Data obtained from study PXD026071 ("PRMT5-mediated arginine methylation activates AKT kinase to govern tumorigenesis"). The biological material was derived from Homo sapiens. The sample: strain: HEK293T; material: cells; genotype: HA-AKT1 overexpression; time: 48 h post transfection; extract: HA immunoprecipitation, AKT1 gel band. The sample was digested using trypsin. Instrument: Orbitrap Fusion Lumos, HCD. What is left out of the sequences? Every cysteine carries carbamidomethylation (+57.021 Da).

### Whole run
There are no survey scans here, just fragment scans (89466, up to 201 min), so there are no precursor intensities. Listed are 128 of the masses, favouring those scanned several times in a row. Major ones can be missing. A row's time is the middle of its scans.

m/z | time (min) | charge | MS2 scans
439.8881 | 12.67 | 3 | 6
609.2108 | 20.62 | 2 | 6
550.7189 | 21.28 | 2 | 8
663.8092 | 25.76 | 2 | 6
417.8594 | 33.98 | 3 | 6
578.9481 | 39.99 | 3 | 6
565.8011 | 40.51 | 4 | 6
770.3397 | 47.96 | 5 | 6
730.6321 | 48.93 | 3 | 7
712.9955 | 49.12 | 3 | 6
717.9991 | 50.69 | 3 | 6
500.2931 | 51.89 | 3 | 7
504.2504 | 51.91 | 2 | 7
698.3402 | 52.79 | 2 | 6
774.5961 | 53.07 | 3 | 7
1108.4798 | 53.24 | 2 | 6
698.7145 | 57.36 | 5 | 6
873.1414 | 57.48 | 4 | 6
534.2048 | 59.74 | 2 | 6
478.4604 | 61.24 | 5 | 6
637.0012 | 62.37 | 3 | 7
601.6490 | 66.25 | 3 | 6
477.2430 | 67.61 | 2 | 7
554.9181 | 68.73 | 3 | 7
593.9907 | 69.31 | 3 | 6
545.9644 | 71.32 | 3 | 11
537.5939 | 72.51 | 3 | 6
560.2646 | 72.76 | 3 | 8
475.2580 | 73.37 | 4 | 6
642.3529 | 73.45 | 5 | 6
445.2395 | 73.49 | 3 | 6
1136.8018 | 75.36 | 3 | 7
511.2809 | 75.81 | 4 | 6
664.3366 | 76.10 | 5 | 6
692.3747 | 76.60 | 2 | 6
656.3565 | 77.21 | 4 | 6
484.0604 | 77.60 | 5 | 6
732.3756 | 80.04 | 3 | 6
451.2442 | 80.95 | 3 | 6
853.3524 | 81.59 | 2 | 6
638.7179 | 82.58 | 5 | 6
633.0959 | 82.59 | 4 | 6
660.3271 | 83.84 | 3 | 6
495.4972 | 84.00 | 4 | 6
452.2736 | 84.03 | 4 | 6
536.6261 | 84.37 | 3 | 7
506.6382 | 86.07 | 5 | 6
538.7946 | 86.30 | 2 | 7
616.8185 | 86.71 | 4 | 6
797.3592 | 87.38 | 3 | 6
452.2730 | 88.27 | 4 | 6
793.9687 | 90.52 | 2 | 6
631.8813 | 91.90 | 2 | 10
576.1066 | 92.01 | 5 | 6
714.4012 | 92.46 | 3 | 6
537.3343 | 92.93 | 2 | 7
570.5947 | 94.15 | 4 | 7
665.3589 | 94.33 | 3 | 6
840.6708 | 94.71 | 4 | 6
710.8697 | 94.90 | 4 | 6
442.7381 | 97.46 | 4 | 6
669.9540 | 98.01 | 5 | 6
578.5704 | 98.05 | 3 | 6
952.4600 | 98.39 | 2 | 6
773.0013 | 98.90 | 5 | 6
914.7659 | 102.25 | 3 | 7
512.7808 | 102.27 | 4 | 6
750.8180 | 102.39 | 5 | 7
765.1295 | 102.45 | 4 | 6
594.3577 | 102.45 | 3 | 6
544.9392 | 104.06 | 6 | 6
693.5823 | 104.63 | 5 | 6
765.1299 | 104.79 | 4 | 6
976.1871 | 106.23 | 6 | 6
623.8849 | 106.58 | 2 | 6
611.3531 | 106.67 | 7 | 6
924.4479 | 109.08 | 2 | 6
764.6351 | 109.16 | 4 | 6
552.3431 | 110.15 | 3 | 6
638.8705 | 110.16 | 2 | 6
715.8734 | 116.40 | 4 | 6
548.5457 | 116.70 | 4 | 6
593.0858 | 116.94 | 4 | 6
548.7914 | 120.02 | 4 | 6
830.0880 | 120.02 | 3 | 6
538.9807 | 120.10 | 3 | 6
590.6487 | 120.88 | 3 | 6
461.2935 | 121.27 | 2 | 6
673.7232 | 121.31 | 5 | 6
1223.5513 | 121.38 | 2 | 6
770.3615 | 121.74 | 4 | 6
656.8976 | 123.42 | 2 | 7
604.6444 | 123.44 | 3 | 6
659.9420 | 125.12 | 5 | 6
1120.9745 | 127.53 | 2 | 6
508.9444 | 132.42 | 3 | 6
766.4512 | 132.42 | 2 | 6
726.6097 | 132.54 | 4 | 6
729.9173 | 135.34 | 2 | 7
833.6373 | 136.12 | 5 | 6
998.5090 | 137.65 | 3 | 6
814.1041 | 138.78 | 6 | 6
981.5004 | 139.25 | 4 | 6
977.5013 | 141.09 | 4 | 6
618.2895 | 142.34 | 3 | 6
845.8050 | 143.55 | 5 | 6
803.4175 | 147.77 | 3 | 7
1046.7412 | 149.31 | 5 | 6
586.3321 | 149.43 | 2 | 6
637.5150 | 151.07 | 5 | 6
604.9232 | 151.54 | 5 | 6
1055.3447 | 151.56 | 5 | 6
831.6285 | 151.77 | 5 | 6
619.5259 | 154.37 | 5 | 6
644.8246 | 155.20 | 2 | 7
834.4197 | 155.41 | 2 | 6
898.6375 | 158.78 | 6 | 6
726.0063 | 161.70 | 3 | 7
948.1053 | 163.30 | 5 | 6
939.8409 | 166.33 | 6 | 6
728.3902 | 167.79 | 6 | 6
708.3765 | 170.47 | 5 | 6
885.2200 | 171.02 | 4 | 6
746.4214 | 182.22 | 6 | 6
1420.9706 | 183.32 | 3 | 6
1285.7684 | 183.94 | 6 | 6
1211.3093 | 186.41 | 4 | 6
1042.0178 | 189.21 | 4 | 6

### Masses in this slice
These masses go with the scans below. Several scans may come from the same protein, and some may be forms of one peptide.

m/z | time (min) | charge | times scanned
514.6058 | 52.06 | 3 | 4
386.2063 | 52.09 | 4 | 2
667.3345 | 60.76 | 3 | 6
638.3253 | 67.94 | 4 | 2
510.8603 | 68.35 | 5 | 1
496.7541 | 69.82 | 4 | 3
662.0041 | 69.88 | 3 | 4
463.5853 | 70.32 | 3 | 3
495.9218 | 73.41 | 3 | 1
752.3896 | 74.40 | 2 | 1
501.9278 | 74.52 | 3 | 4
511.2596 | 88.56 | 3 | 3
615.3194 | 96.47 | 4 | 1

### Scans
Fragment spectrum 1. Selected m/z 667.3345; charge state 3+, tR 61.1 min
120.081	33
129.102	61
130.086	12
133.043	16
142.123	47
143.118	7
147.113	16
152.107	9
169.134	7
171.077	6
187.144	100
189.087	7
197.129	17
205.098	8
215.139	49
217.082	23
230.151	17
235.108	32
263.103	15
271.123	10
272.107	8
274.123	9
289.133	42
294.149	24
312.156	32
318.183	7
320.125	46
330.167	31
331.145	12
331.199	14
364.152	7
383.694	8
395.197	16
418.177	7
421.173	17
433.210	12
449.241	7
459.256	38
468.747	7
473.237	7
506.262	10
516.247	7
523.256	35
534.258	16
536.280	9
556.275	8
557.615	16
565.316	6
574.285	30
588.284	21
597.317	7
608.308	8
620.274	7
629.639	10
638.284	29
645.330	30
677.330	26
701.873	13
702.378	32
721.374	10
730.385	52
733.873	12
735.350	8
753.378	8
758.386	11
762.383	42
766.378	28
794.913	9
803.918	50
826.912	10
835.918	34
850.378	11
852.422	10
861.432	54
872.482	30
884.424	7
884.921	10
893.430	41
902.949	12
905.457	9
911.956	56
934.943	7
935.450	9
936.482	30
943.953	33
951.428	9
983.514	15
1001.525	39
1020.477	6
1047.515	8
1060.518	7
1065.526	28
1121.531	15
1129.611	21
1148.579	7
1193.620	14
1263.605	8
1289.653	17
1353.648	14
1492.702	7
Putative peptide: ITDFGLCKEGIKDGATM(ox)K
Assignment confidence: very strong
Alternatives: n/a
Source protein: RAC-alpha serine/threonine-protein kinase (AKT1, P31749)
Fragment ions:
  120.081 immonium F
  129.102 y1-H2O
  130.086 y1-NH3
  133.043 immonium C(cam)
  147.113 y1
  187.144 a2
  189.087 int(TD-CO)
  197.129 b2-H2O
  205.098 int(FG)
  215.139 b2
  217.082 int(TD)
  230.151 y2-CH4SO
  235.108 int(DF-CO)
  263.103 int(DF)
  274.123 int(LC)
  289.133 int(CK)
  294.149 y2
  312.156 b3-H2O
  318.183 int(FGL)
  320.125 int(DFG)
  330.167 b3
  331.145 int(GLC)
  331.199 y3-CH4SO
  364.152 int(TDF)
  383.694 y7^2
  395.197 y3
  418.177 int(CKE)
  421.173 int(TDFG)
  433.210 int(DFGL)
  459.256 y5-CH4SO
  468.747 y9^2
  506.262 a5
  516.247 b5-H2O
  523.256 y5
  534.258 b5
  557.615 y15^3
  565.316 y11-CH4SO^2
  574.285 y6-CH4SO
  597.317 y11^2
  620.274 y6-H2O
  629.639 y17^3
  638.284 y6
  645.330 y12-CH4SO^2
  677.330 y12^2
  701.873 y13-CH4SO^2
  702.378 y7-CH4SO
  730.385 y14-CH4SO^2
  733.873 y13^2
  753.378 y14-H2O^2
  762.383 y14^2
  766.378 y7
  803.918 y15-CH4SO^2
  826.912 y15-H2O^2
  835.918 y15^2
  861.432 y16-CH4SO^2
  872.482 y9-CH4SO
  884.424 y16-H2O^2
  884.921 y16-NH3^2
  893.430 y16^2
  911.956 y17-CH4SO^2
  934.943 y17-H2O^2
  935.450 y17-H2O^2 iso1
  936.482 y9
  943.953 y17^2
  1001.525 y10-CH4SO
  1047.515 y10-H2O
  1065.526 y10
  1121.531 b10
  1193.620 y11
  1289.653 y12-CH4SO
  1353.648 y12

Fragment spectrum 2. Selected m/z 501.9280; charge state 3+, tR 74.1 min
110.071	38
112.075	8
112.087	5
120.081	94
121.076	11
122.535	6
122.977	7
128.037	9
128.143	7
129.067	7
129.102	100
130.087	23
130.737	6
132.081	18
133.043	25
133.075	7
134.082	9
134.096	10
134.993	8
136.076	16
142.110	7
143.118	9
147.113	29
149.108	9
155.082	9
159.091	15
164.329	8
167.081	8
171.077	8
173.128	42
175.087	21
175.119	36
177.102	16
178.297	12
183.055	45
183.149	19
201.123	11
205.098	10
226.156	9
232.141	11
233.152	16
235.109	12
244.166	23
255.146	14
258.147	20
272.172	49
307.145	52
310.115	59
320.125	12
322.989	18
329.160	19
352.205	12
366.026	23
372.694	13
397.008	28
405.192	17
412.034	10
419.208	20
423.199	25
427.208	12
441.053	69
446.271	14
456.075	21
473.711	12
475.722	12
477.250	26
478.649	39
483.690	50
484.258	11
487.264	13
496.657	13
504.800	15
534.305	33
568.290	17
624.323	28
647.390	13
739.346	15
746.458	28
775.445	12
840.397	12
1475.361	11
Putative peptide: DGHIKITDFGLCK
Assignment confidence: very strong
Alternatives: n/a
Source protein: RAC-alpha serine/threonine-protein kinase (AKT1, P31749) (or a close relative)
Fragment ions:
  110.071 immonium H
  120.081 immonium F
  129.102 y1-H2O
  130.087 y1-NH3
  133.043 immonium C(cam)
  147.113 y1
  307.145 y2
  310.115 b3
  320.125 int(DFG)
  405.192 b4-H2O
  423.199 b4
  477.250 y4
  624.323 y5
  739.346 y6
  840.397 y7

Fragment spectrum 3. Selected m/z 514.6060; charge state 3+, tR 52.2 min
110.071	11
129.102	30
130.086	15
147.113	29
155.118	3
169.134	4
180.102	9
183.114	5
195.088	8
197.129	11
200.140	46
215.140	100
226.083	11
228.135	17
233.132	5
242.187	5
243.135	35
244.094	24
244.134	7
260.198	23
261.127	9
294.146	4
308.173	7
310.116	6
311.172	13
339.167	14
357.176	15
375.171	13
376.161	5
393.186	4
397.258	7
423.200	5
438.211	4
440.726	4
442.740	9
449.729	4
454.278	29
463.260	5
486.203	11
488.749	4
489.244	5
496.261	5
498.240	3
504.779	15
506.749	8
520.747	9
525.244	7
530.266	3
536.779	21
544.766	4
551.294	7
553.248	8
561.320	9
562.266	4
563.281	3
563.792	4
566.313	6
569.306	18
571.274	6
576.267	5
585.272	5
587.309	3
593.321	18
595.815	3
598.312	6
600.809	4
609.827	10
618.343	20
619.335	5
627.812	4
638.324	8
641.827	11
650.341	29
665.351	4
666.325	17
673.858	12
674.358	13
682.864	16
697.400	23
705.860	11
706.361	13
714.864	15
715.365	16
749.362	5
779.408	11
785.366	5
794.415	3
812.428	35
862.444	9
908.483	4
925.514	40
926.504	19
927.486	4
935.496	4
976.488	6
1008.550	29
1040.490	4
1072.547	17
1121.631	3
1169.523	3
Putative peptide: LENLM(ox)LDKDGHIK
Assignment confidence: very strong
Alternatives: n/a
Source protein: RAC-alpha serine/threonine-protein kinase (AKT1, P31749) (or a close relative)
Fragment ions:
  110.071 immonium H
  129.102 y1-H2O
  130.086 y1-NH3
  147.113 y1
  195.088 int(GH)
  200.140 int(NL-CO)
  215.140 a2
  226.083 int(EN-H2O)
  228.135 int(NL)
  233.132 int(LM(ox)-CO)
  242.187 y2-H2O
  243.135 b2
  244.094 int(EN)
  260.198 y2
  261.127 int(LM(ox))
  308.173 int(GHI)
  310.116 int(DGH)
  339.167 b3-H2O
  357.176 b3
  375.171 int(NLM(ox))
  397.258 y3
  423.200 int(DGHI)
  438.211 int(KDGH)
  454.278 y4
  463.260 y8^2
  504.779 y9-CH4SO^2
  536.779 y9^2
  544.766 b9^2
  551.294 y5-H2O
  561.320 y10-CH4SO^2
  569.306 y5
  593.321 y10^2
  618.343 y11-CH4SO^2
  641.827 y11-NH3^2
  650.341 y11^2
  682.864 y12-CH4SO^2
  697.400 y6
  705.860 y12-H2O^2
  706.361 y12-H2O^2 iso1
  714.864 y12^2
  715.365 y12^2 iso1
  794.415 y7-H2O
  812.428 y7
  908.483 y8-NH3
  925.514 y8
  1008.550 y9-CH4SO
  1072.547 y9
  1121.631 y10-CH4SO

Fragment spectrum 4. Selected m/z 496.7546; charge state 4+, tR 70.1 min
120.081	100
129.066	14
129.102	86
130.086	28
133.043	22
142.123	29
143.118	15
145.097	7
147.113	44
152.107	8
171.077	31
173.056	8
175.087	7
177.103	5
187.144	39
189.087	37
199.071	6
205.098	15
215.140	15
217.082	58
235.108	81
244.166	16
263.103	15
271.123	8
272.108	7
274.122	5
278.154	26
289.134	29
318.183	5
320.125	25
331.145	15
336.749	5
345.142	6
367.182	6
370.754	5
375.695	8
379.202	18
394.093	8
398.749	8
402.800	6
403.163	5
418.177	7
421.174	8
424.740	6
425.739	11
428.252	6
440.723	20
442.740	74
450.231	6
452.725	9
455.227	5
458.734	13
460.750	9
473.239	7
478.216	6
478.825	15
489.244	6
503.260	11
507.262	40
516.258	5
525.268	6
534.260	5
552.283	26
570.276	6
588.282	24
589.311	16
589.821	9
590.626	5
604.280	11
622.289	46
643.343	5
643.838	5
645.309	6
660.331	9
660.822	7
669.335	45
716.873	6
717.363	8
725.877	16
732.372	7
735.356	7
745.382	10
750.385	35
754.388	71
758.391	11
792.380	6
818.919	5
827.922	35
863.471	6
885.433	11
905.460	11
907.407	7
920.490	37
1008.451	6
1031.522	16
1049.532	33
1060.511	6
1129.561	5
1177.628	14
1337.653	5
Against scan 1, the neutral mass is about 15.99 Da lighter. Shared peaks include that scan's b2, b5 and y1. Shifted by that mass: that scan's y2 to 278.154, y3 to 379.202, y5 to 507.262, y6 to 622.289, y7 to 750.385.
Putative peptide: ITDFGLCKEGIKDGATMK
Assignment confidence: very strong
Alternatives: n/a
Source protein: RAC-alpha serine/threonine-protein kinase (AKT1, P31749)
Fragment ions:
  120.081 immonium F
  129.066 int(GA)
  129.102 y1-H2O
  130.086 y1-NH3
  133.043 immonium C(cam)
  147.113 y1
  173.056 int(DG)
  177.103 int(FG-CO)
  187.144 a2
  189.087 int(TD-CO)
  199.071 int(TD-H2O)
  205.098 int(FG)
  215.140 b2
  217.082 int(TD)
  235.108 int(DF-CO)
  263.103 int(DF)
  274.122 int(LC)
  278.154 y2
  289.134 int(CK)
  318.183 int(FGL)
  320.125 int(DFG)
  331.145 int(GLC)
  345.142 int(DGAT)
  367.182 y7-NH3^2
  375.695 y7^2
  379.202 y3
  418.177 int(CKE)
  421.174 int(TDFG)
  428.252 int(KEGI)
  460.750 y9^2
  478.216 int(FGLC)
  503.260 y14^3
  507.262 y5
  525.268 y10^2
  534.260 b5
  552.283 y15^3
  590.626 y16^3
  604.280 y6-H2O
  622.289 y6
  660.331 y12-H2O^2
  660.822 y12-NH3^2
  669.335 y12^2
  716.873 y13-H2O^2
  717.363 y13-NH3^2
  725.877 y13^2
  732.372 y7-H2O
  745.382 y14-H2O^2
  750.385 y7
  754.388 y14^2
  818.919 y15-H2O^2
  827.922 y15^2
  863.471 y8
  885.433 y16^2
  920.490 y9
  1031.522 y10-H2O
  1049.532 y10
  1177.628 y11
  1337.653 y12

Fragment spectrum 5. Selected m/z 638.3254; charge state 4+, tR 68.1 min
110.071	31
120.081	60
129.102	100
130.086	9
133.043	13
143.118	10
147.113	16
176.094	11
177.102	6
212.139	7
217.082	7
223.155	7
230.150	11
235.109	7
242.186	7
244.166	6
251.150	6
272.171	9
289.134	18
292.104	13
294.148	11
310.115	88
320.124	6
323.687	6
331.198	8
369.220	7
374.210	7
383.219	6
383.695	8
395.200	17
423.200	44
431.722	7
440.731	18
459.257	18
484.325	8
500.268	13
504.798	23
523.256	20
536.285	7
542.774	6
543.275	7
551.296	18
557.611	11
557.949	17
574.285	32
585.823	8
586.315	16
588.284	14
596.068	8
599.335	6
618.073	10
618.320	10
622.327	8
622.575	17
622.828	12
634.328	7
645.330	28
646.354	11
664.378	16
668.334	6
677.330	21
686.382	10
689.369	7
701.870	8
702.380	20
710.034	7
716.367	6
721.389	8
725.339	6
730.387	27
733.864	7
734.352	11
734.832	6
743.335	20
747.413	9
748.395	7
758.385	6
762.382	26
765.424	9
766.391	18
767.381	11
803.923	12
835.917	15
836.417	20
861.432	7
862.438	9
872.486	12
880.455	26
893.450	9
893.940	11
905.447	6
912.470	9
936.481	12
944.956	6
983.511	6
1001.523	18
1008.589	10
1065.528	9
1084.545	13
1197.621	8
Against scan 1, the neutral mass is about 550.29 Da heavier. The peaks in common include scan 1's y7^2, y9, y10, y12^2, y13^2, y14^2, y15^2 and y15^3. Shifted by that mass: that scan's b2 to 765.424 (b7 here), b3 to 880.455 (b8 here), b5 to 1084.545 (b10 here).
Putative peptide: DGHIKITDFGLCKEGIKDGATM(ox)K
Assignment confidence: very strong
Alternatives: n/a
Source protein: RAC-alpha serine/threonine-protein kinase (AKT1, P31749)
Fragment ions:
  110.071 immonium H
  120.081 immonium F
  129.102 y1-H2O
  130.086 y1-NH3
  133.043 immonium C(cam)
  147.113 y1
  217.082 int(TD)
  223.155 int(HI-CO)
  230.150 y2-CH4SO
  242.186 int(IK)
  251.150 int(HI)
  289.134 int(CK)
  292.104 b3-H2O
  294.148 y2
  310.115 b3
  320.124 int(DFG)
  323.687 b6-H2O^2
  331.198 y3-CH4SO
  374.210 b7-H2O^2
  383.219 b7^2
  383.695 y7^2
  395.200 y3
  423.200 b4
  431.722 b8-H2O^2
  440.731 b8^2
  459.257 y5-CH4SO
  523.256 y5
  542.774 b10^2
  543.275 b10^2 iso1
  551.296 b5
  557.611 y15^3
  557.949 b15^3
  574.285 y6-CH4SO
  622.327 p-CH4SO^4
  622.575 p-CH4SO^4 iso1
  622.828 p-CH4SO^4 iso2
  645.330 y12-CH4SO^2
  664.378 b6
  668.334 y12-H2O^2
  677.330 y12^2
  701.870 y13-CH4SO^2
  702.380 y7-CH4SO
  710.034 y19^3
  730.387 y14-CH4SO^2
  733.864 y13^2
  747.413 b7-H2O
  748.395 b7-NH3
  762.382 y14^2
  765.424 b7
  766.391 y7
  803.923 y15-CH4SO^2
  835.917 y15^2
  836.417 b15^2
  862.438 b8-H2O
  872.486 y9-CH4SO
  880.455 b8
  936.481 y9
  1001.523 y10-CH4SO
  1065.528 y10
  1084.545 b10
  1197.621 b11

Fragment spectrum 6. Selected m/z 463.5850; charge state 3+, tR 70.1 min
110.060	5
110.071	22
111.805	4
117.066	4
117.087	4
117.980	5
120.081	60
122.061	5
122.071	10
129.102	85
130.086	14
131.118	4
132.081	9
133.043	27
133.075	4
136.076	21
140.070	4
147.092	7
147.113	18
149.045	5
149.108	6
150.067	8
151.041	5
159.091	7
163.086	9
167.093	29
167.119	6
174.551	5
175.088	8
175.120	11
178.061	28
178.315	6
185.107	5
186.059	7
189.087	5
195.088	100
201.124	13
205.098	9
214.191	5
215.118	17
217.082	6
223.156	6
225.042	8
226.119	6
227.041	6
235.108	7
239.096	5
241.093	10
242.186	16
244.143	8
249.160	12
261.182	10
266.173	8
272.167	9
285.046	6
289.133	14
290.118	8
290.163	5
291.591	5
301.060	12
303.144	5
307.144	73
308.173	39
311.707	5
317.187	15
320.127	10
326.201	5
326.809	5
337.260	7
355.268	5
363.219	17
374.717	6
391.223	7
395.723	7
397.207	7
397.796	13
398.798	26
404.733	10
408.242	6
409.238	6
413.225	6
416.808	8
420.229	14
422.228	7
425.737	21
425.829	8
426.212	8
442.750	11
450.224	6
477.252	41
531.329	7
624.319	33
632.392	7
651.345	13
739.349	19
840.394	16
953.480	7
Against scan 2, this peptide measures about 115.03 Da lighter. The peaks in common include scan 2's y1, y2, y4, y5, y6 and y7. Moved by the same mass: scan 2's b3 to 195.088 (b2 here), b4 to 308.173 (b3 here).
Putative peptide: GHIKITDFGLCK
Assignment confidence: very strong
Alternatives: n/a
Source protein: RAC-alpha serine/threonine-protein kinase (AKT1, P31749) (or a close relative)
Fragment ions:
  110.071 immonium H
  120.081 immonium F
  129.102 y1-H2O
  130.086 y1-NH3
  133.043 immonium C(cam)
  147.113 y1
  167.093 a2
  189.087 int(TD-CO)
  195.088 b2
  205.098 int(FG)
  214.191 int(IK-CO)
  217.082 int(TD)
  242.186 int(IK)
  266.173 b5-H2O^2
  289.133 y2-H2O
  290.118 y2-NH3
  290.163 b3-H2O
  307.144 y2
  308.173 b3
  317.187 b6-NH3^2
  320.127 int(DFG)
  420.229 y3
  477.252 y4
  624.319 y5
  632.392 b6-H2O
  739.349 y6
  840.394 y7
  953.480 y8

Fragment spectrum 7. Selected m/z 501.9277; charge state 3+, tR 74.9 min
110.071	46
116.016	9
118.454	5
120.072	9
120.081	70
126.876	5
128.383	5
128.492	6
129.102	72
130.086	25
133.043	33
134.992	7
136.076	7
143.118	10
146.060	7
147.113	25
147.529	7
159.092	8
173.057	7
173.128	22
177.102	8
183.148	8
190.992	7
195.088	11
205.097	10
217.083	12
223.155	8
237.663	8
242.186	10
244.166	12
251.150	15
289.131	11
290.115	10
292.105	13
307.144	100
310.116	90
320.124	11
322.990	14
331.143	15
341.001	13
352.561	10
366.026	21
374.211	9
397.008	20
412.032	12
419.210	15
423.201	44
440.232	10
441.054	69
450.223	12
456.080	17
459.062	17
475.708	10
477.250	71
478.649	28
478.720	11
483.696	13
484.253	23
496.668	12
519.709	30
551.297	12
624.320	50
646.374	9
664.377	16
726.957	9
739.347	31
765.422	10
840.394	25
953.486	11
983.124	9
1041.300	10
Same precursor as scan 2. The peaks in common include that scan's b3, b4, y1, y2, y4, y5, y6 and y7.
Putative peptide: DGHIKITDFGLCK
Assignment confidence: very strong
Alternatives: n/a
Source protein: RAC-alpha serine/threonine-protein kinase (AKT1, P31749) (or a close relative)
Fragment ions:
  110.071 immonium H
  120.081 immonium F
  129.102 y1-H2O
  130.086 y1-NH3
  133.043 immonium C(cam)
  147.113 y1
  173.057 b2
  177.102 int(FG-CO)
  195.088 int(GH)
  205.097 int(FG)
  217.083 int(TD)
  223.155 int(HI-CO)
  242.186 int(IK)
  251.150 int(HI)
  289.131 y2-H2O
  290.115 y2-NH3
  292.105 b3-H2O
  307.144 y2
  310.116 b3
  320.124 int(DFG)
  331.143 int(GLC)
  374.211 b7-H2O^2
  423.201 b4
  477.250 y4
  551.297 b5
  624.320 y5
  646.374 b6-H2O
  664.377 b6
  739.347 y6
  765.422 b7
  840.394 y7
  953.486 y8

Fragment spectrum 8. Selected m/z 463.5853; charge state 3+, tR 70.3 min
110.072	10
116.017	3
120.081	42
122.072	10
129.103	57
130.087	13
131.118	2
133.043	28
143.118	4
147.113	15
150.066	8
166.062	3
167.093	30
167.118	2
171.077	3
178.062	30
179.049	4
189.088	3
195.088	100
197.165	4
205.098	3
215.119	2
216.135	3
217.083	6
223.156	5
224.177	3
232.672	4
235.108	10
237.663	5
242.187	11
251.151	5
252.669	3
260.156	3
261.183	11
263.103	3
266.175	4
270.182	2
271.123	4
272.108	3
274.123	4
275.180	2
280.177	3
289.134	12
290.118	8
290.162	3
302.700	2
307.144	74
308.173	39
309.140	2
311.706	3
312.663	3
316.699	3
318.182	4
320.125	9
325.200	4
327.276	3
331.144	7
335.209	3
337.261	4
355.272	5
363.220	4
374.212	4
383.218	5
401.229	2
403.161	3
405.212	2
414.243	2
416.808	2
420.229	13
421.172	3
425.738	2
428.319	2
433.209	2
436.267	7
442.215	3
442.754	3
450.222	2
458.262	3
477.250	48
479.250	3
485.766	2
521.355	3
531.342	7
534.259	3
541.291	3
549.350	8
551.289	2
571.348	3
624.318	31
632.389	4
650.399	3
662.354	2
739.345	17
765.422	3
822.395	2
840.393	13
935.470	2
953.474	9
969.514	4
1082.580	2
The same precursor as scan 6 and at about the same time. Shared peaks include scan 6's y1, y2, y3, y4, y5, y6, y7 and y8.
Putative peptide: GHIKITDFGLCK
Assignment confidence: very strong
Alternatives: n/a
Source protein: RAC-alpha serine/threonine-protein kinase (AKT1, P31749) (or a close relative)
Fragment ions:
  110.072 immonium H
  120.081 immonium F
  129.103 y1-H2O
  130.087 y1-NH3
  133.043 immonium C(cam)
  147.113 y1
  167.093 a2
  189.088 int(TD-CO)
  195.088 b2
  205.098 int(FG)
  217.083 int(TD)
  223.156 int(HI-CO)
  235.108 int(DF-CO)
  242.187 int(IK)
  251.151 int(HI)
  263.103 int(DF)
  266.175 b5-H2O^2
  274.123 int(LC)
  275.180 b5^2
  280.177 a3
  289.134 y2-H2O
  290.118 y2-NH3
  290.162 b3-H2O
  307.144 y2
  308.173 b3
  312.663 y5^2
  316.699 b6-H2O^2
  318.182 int(FGL)
  320.125 int(DFG)
  331.144 int(GLC)
  355.272 int(IKI)
  374.212 b7-H2O^2
  383.218 b7^2
  420.229 y3
  421.172 int(TDFG)
  433.209 int(DFGL)
  436.267 b4
  458.262 int(KITD)
  477.250 y4
  521.355 a5
  531.342 b5-H2O
  541.291 y9^2
  549.350 b5
  624.318 y5
  632.389 b6-H2O
  650.399 b6
  739.345 y6
  765.422 b7
  840.393 y7
  935.470 y8-H2O
  953.474 y8
  969.514 b9

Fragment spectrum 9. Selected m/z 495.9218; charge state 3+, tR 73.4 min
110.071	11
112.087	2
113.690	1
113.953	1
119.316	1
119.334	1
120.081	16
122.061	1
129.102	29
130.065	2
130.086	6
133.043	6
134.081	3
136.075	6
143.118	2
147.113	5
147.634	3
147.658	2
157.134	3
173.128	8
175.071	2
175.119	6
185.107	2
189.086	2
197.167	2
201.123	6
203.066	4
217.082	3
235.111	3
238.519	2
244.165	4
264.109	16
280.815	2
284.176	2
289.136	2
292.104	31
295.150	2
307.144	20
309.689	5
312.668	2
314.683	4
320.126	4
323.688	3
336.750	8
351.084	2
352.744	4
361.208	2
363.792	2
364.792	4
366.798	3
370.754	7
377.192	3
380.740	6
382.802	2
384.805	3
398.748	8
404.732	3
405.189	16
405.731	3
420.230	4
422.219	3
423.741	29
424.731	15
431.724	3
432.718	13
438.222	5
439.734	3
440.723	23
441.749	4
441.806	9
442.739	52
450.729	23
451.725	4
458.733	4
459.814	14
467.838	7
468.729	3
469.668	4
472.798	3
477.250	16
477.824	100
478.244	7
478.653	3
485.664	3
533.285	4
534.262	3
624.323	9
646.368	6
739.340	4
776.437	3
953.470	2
Compared with scan 7, the neutral mass is about 18.02 Da lighter. Recurring here: scan 7's y1, y2, y4, y5, y6 and y8. Moved by the same mass: scan 7's b3 to 292.104, b4 to 405.189, b5 to 533.285, b6 to 646.368.
Putative peptide: D(-h2o)GHIKITDFGLCK
Assignment confidence: strong
Alternatives: n/a
Source protein: RAC-alpha serine/threonine-protein kinase (AKT1, P31749) (or a close relative)
Fragment ions:
  110.071 immonium H
  120.081 immonium F
  129.102 y1-H2O
  130.086 y1-NH3
  133.043 immonium C(cam)
  147.113 y1
  264.109 a3
  289.136 y2-H2O
  292.104 b3
  307.144 y2
  312.668 y5^2
  314.683 b6-H2O^2
  320.126 int(DFG)
  323.688 b6^2
  377.192 a4
  405.189 b4
  420.230 y3
  431.724 b8^2
  468.729 y8-NH3^2
  477.250 y4
  533.285 b5
  624.323 y5
  646.368 b6
  739.340 y6
  953.470 y8

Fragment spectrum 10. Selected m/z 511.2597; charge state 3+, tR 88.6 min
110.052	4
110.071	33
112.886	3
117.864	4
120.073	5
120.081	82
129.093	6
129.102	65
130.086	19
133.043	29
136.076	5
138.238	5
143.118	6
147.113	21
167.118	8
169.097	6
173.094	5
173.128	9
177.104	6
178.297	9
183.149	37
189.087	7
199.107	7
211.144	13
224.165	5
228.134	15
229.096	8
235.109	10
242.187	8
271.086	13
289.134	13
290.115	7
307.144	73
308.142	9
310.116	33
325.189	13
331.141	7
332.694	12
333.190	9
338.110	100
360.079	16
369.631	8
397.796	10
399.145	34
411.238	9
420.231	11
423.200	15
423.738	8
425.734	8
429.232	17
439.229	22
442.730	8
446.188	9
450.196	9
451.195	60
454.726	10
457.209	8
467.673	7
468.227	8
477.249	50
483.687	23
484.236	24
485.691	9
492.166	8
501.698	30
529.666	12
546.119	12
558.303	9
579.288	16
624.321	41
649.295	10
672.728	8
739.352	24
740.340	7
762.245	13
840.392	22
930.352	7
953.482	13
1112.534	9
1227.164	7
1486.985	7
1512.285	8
Relative to scan 2, the neutral mass is about 28.00 Da heavier. Shared peaks include scan 2's y1, y2, y4, y5, y6 and y7. Moved by the same mass: that scan's b3 to 338.110, b4 to 451.195.
Putative peptide: (fo)-DGHIKITDFGLCK
Assignment confidence: moderate
Alternatives: DGHIK(fo)ITDFGLCK [very weak]
Same sequence; the site is what is uncertain.
Source protein: RAC-alpha serine/threonine-protein kinase (AKT1, P31749) (or a close relative)
Fragment ions (best match):
  110.071 immonium H
  120.081 immonium F
  129.102 y1-H2O
  130.086 y1-NH3
  133.043 immonium C(cam)
  147.113 y1
  242.187 int(IK)
  289.134 y2-H2O
  290.115 y2-NH3
  307.144 y2
  310.116 a3
  331.141 int(GLC)
  338.110 b3
  420.231 y3
  423.200 a4
  451.195 b4
  454.726 b8^2
  477.249 y4
  579.288 b5
  624.321 y5
  739.352 y6
  840.392 y7
  953.482 y8
  1112.534 b10

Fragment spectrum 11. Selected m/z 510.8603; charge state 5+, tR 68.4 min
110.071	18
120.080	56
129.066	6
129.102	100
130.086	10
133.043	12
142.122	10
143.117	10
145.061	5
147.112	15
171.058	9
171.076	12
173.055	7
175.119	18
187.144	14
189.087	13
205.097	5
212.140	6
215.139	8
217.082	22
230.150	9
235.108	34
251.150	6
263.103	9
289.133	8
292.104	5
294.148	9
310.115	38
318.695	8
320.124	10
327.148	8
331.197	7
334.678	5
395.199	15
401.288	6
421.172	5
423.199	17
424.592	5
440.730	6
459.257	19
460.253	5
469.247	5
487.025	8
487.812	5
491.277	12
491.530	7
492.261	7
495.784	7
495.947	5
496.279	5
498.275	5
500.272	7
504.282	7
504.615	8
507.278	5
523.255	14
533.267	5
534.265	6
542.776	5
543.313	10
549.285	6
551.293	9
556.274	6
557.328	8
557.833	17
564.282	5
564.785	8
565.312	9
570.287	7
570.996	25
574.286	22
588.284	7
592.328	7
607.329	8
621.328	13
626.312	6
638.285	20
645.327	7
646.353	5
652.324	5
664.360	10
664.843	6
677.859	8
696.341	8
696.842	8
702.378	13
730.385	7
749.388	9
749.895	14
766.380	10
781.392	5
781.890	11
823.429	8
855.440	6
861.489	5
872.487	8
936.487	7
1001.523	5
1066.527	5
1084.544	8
The same neutral mass as scan 5, at another charge and at about the same time. Shared peaks include scan 5's b10, b10^2, y1, y2, y3, y5, y7 and y9.
Putative peptide: DGHIKITDFGLCKEGIKDGATM(ox)K
Assignment confidence: very strong
Alternatives: n/a
Source protein: RAC-alpha serine/threonine-protein kinase (AKT1, P31749)
Fragment ions:
  110.071 immonium H
  120.080 immonium F
  129.102 y1-H2O
  130.086 y1-NH3
  133.043 immonium C(cam)
  145.061 a2
  147.112 y1
  173.055 b2
  230.150 y2-CH4SO
  292.104 b3-H2O
  294.148 y2
  310.115 b3
  320.124 int(DFG)
  331.197 y3-CH4SO
  395.199 y3
  421.172 int(TDFG)
  423.199 b4
  440.730 b8^2
  459.257 y5-CH4SO
  523.255 y5
  533.267 y10^2
  534.265 b5-NH3
  542.776 b10^2
  551.293 b5
  574.286 y6-CH4SO
  638.285 y6
  702.378 y7-CH4SO
  766.380 y7
  872.487 y9-CH4SO
  936.487 y9
  1001.523 y10-CH4SO
  1066.527 b10-H2O
  1084.544 b10

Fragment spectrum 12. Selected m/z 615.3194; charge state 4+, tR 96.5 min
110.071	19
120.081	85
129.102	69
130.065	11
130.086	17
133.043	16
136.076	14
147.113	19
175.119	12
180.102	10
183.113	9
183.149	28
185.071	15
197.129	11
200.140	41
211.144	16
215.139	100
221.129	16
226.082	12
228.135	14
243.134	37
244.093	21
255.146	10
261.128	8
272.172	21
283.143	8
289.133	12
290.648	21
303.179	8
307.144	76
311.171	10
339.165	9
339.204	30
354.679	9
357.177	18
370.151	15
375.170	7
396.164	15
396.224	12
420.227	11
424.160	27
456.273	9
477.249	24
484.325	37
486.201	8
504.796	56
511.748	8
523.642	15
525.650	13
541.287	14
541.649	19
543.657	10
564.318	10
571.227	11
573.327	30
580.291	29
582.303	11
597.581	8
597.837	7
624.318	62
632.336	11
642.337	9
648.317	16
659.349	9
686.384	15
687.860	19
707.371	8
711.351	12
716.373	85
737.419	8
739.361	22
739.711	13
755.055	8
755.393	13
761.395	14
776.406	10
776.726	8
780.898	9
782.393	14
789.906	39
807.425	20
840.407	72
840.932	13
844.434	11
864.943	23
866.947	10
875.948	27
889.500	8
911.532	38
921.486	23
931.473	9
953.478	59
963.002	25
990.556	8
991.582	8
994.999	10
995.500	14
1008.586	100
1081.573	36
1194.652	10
Compared with scan 3, this peptide measures about 916.45 Da heavier. The peaks in common include scan 3's b2, b3 and y1. Shifted by that mass, divided by the ion's charge: that scan's y8^2 to 921.486 (y16^2 here), y9^2 to 994.999 (y17^2 here).
Putative peptide: LENLM(ox)LDKD(-h2o)GHIKITDFGLCK
Assignment confidence: moderate
Alternatives: LENLM(ox)LD(-h2o)KDGHIKITDFGLCK [very weak]
Same sequence; the site is what is uncertain.
Source protein: RAC-alpha serine/threonine-protein kinase (AKT1, P31749) (or a close relative)
Fragment ions (best match):
  110.071 immonium H
  120.081 immonium F
  129.102 y1-H2O
  130.086 y1-NH3
  133.043 immonium C(cam)
  147.113 y1
  215.139 a2
  243.134 b2
  283.143 int(KD(-h2o)G)
  289.133 y2-H2O
  307.144 y2
  339.165 b3-H2O
  357.177 b3
  375.170 int(NLM(ox))
  420.227 y3
  477.249 y4
  541.287 y9^2
  597.837 y10^2
  624.318 y5
  782.393 y20^3
  807.425 y14^2
  864.943 y15^2
  921.486 y16^2
  953.478 y8
  963.002 y17-CH4SO^2
  994.999 y17^2
  995.500 y17^2 iso1
  1081.573 y9
  1194.652 y10

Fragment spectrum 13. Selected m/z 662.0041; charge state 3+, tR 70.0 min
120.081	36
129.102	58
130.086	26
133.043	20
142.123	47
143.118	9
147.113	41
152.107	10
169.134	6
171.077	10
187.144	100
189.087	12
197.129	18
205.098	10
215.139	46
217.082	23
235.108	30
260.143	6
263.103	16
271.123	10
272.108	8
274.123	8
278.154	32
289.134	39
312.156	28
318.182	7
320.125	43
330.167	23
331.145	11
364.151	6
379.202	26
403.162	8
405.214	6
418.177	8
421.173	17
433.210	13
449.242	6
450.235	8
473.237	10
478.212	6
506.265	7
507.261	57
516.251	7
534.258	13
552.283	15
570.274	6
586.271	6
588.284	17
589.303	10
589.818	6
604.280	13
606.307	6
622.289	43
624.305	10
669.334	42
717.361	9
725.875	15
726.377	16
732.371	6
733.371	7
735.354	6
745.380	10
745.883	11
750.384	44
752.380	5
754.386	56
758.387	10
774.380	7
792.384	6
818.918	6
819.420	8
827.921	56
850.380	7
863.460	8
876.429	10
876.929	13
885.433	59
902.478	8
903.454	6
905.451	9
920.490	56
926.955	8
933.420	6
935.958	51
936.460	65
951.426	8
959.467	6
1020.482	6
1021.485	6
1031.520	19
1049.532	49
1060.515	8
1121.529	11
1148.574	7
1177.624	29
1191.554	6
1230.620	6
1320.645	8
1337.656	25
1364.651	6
The same neutral mass as scan 4, in a different charge state and at about the same time. Recurring here: that scan's y11, y12, y12^2, y13^2, y14^2, y15^2, y15^3 and y16^2.
Putative peptide: ITDFGLCKEGIKDGATMK
Assignment confidence: very strong
Alternatives: n/a
Source protein: RAC-alpha serine/threonine-protein kinase (AKT1, P31749)
Fragment ions:
  120.081 immonium F
  129.102 y1-H2O
  130.086 y1-NH3
  133.043 immonium C(cam)
  147.113 y1
  187.144 a2
  189.087 int(TD-CO)
  197.129 b2-H2O
  205.098 int(FG)
  215.139 b2
  217.082 int(TD)
  235.108 int(DF-CO)
  260.143 y2-H2O
  263.103 int(DF)
  274.123 int(LC)
  278.154 y2
  289.134 int(CK)
  312.156 b3-H2O
  318.182 int(FGL)
  320.125 int(DFG)
  330.167 b3
  331.145 int(GLC)
  364.151 int(TDF)
  379.202 y3
  418.177 int(CKE)
  421.173 int(TDFG)
  433.210 y4-NH3
  450.235 y4
  478.212 int(FGLC)
  506.265 a5
  507.261 y5
  516.251 b5-H2O
  534.258 b5
  552.283 y15^3
  604.280 y6-H2O
  622.289 y6
  624.305 y17^3
  669.334 y12^2
  717.361 y13-NH3^2
  725.875 y13^2
  726.377 y13^2 iso1
  732.371 y7-H2O
  745.380 y14-H2O^2
  745.883 y14-H2O^2 iso1
  750.384 y7
  754.386 y14^2
  818.918 y15-H2O^2
  819.420 y15-H2O^2 iso1
  827.921 y15^2
  863.460 y8
  876.429 y16-H2O^2
  876.929 y16-NH3^2
  885.433 y16^2
  902.478 y9-H2O
  903.454 y9-NH3
  920.490 y9
  926.955 y17-H2O^2
  935.958 y17^2
  936.460 y17^2 iso1
  1031.520 y10-H2O
  1049.532 y10
  1121.529 b10
  1177.624 y11
  1337.656 y12

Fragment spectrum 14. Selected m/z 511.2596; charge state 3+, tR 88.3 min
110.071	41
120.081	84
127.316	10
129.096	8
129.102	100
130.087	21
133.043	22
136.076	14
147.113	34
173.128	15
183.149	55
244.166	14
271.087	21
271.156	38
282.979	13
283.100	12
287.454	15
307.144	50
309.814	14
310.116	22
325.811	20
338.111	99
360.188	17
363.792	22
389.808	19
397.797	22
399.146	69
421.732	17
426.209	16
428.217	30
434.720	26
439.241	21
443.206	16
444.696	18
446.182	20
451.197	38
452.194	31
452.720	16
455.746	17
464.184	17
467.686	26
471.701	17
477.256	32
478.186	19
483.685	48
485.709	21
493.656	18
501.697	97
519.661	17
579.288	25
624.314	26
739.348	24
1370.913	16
Against scan 2, the neutral mass is about 27.99 Da heavier. The peaks in common include scan 2's y1, y2, y4, y5 and y6. Shifted by that mass: that scan's b3 to 338.111, b4 to 451.197.
Putative peptide: (fo)-DGHIKITDFGLCK
Assignment confidence: strong
Alternatives: n/a
Source protein: RAC-alpha serine/threonine-protein kinase (AKT1, P31749) (or a close relative)
Fragment ions:
  110.071 immonium H
  120.081 immonium F
  129.102 y1-H2O
  130.087 y1-NH3
  133.043 immonium C(cam)
  147.113 y1
  307.144 y2
  310.116 a3
  338.111 b3
  451.197 b4
  477.256 y4
  579.288 b5
  624.314 y5
  739.348 y6

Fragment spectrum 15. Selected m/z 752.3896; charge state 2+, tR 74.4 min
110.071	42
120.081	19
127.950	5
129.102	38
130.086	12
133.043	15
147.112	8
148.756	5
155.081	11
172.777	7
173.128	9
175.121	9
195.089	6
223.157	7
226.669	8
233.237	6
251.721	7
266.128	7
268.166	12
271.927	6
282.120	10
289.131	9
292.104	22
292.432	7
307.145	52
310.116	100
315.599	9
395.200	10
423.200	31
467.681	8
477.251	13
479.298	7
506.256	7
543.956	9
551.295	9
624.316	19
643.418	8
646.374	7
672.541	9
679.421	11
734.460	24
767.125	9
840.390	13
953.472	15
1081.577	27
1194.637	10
The same neutral mass as scan 2, at another charge and at about the same time. Shared peaks include that scan's b3, b4, y1, y2, y4, y5 and y7.
Putative peptide: DGHIKITDFGLCK
Assignment confidence: very strong
Alternatives: n/a
Source protein: RAC-alpha serine/threonine-protein kinase (AKT1, P31749) (or a close relative)
Fragment ions:
  110.071 immonium H
  120.081 immonium F
  129.102 y1-H2O
  130.086 y1-NH3
  133.043 immonium C(cam)
  147.112 y1
  195.089 int(GH)
  282.120 a3
  289.131 y2-H2O
  292.104 b3-H2O
  307.145 y2
  310.116 b3
  423.200 b4
  477.251 y4
  551.295 b5
  624.316 y5
  646.374 b6-H2O
  840.390 y7
  953.472 y8
  1081.577 y9
  1194.637 y10

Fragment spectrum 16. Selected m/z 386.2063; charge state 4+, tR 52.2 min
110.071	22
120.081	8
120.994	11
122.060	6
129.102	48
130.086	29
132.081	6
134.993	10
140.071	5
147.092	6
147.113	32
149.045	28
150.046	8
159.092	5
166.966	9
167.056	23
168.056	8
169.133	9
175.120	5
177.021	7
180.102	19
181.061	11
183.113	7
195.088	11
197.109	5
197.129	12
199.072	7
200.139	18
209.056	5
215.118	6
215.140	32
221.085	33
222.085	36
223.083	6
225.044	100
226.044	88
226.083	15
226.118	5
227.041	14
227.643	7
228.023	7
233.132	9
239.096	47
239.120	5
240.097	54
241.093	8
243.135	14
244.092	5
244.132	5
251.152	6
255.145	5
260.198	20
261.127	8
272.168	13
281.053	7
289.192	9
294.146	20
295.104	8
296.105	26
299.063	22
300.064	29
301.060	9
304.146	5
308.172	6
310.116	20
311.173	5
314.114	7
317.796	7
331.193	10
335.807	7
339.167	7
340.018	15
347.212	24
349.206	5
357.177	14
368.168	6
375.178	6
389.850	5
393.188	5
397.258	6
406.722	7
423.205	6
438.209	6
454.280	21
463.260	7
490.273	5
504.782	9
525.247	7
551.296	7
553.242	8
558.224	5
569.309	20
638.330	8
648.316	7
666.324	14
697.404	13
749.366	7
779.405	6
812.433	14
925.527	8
Same neutral mass as scan 3, in a different charge state and at about the same time. Recurring here: scan 3's y2, y3, y4, y5, y6, y7, y8 and y8^2.
Putative peptide: LENLM(ox)LDKDGHIK
Assignment confidence: very strong
Alternatives: n/a
Source protein: RAC-alpha serine/threonine-protein kinase (AKT1, P31749) (or a close relative)
Fragment ions:
  110.071 immonium H
  129.102 y1-H2O
  130.086 y1-NH3
  147.113 y1
  215.140 a2
  227.643 y4^2
  243.135 b2
  260.198 y2
  308.172 int(GHI)
  310.116 int(DGH)
  339.167 b3-H2O
  349.206 y6^2
  357.177 b3
  397.258 y3
  406.722 y7^2
  438.209 int(KDGH)
  454.280 y4
  463.260 y8^2
  551.296 y5-H2O
  569.309 y5
  697.404 y6
  812.433 y7
  925.527 y8

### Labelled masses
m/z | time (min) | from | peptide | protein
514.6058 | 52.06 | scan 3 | LENLM(ox)LDKDGHIK | AKT1 (or a close relative)
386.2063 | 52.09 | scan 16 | LENLM(ox)LDKDGHIK | AKT1 (or a close relative)
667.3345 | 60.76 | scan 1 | ITDFGLCKEGIKDGATM(ox)K | AKT1
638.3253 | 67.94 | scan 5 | DGHIKITDFGLCKEGIKDGATM(ox)K | AKT1
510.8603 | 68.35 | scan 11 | DGHIKITDFGLCKEGIKDGATM(ox)K | AKT1
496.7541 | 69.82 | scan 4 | ITDFGLCKEGIKDGATMK | AKT1
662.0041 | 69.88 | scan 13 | ITDFGLCKEGIKDGATMK | AKT1
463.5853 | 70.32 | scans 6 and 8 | GHIKITDFGLCK | AKT1 (or a close relative)
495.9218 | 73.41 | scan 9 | D(-h2o)GHIKITDFGLCK | AKT1 (or a close relative)
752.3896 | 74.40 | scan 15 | DGHIKITDFGLCK | AKT1 (or a close relative)
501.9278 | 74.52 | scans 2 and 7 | DGHIKITDFGLCK | AKT1 (or a close relative)
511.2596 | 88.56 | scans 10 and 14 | (fo)-DGHIKITDFGLCK | AKT1 (or a close relative)
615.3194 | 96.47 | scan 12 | LENLM(ox)LDKD(-h2o)GHIKITDFGLCK (site uncertain) | AKT1 (or a close relative)

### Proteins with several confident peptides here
- Scans 1, 2, 3, 4, 5, 6, 7, 8, 9, 10, 11, 12, 13, 14, 15 and 16: 6 peptides of RAC-alpha serine/threonine-protein kinase (AKT1, P31749). These scans cover residues 277-307 of its 480 residues. 4 of the peptides could also come from a close relative.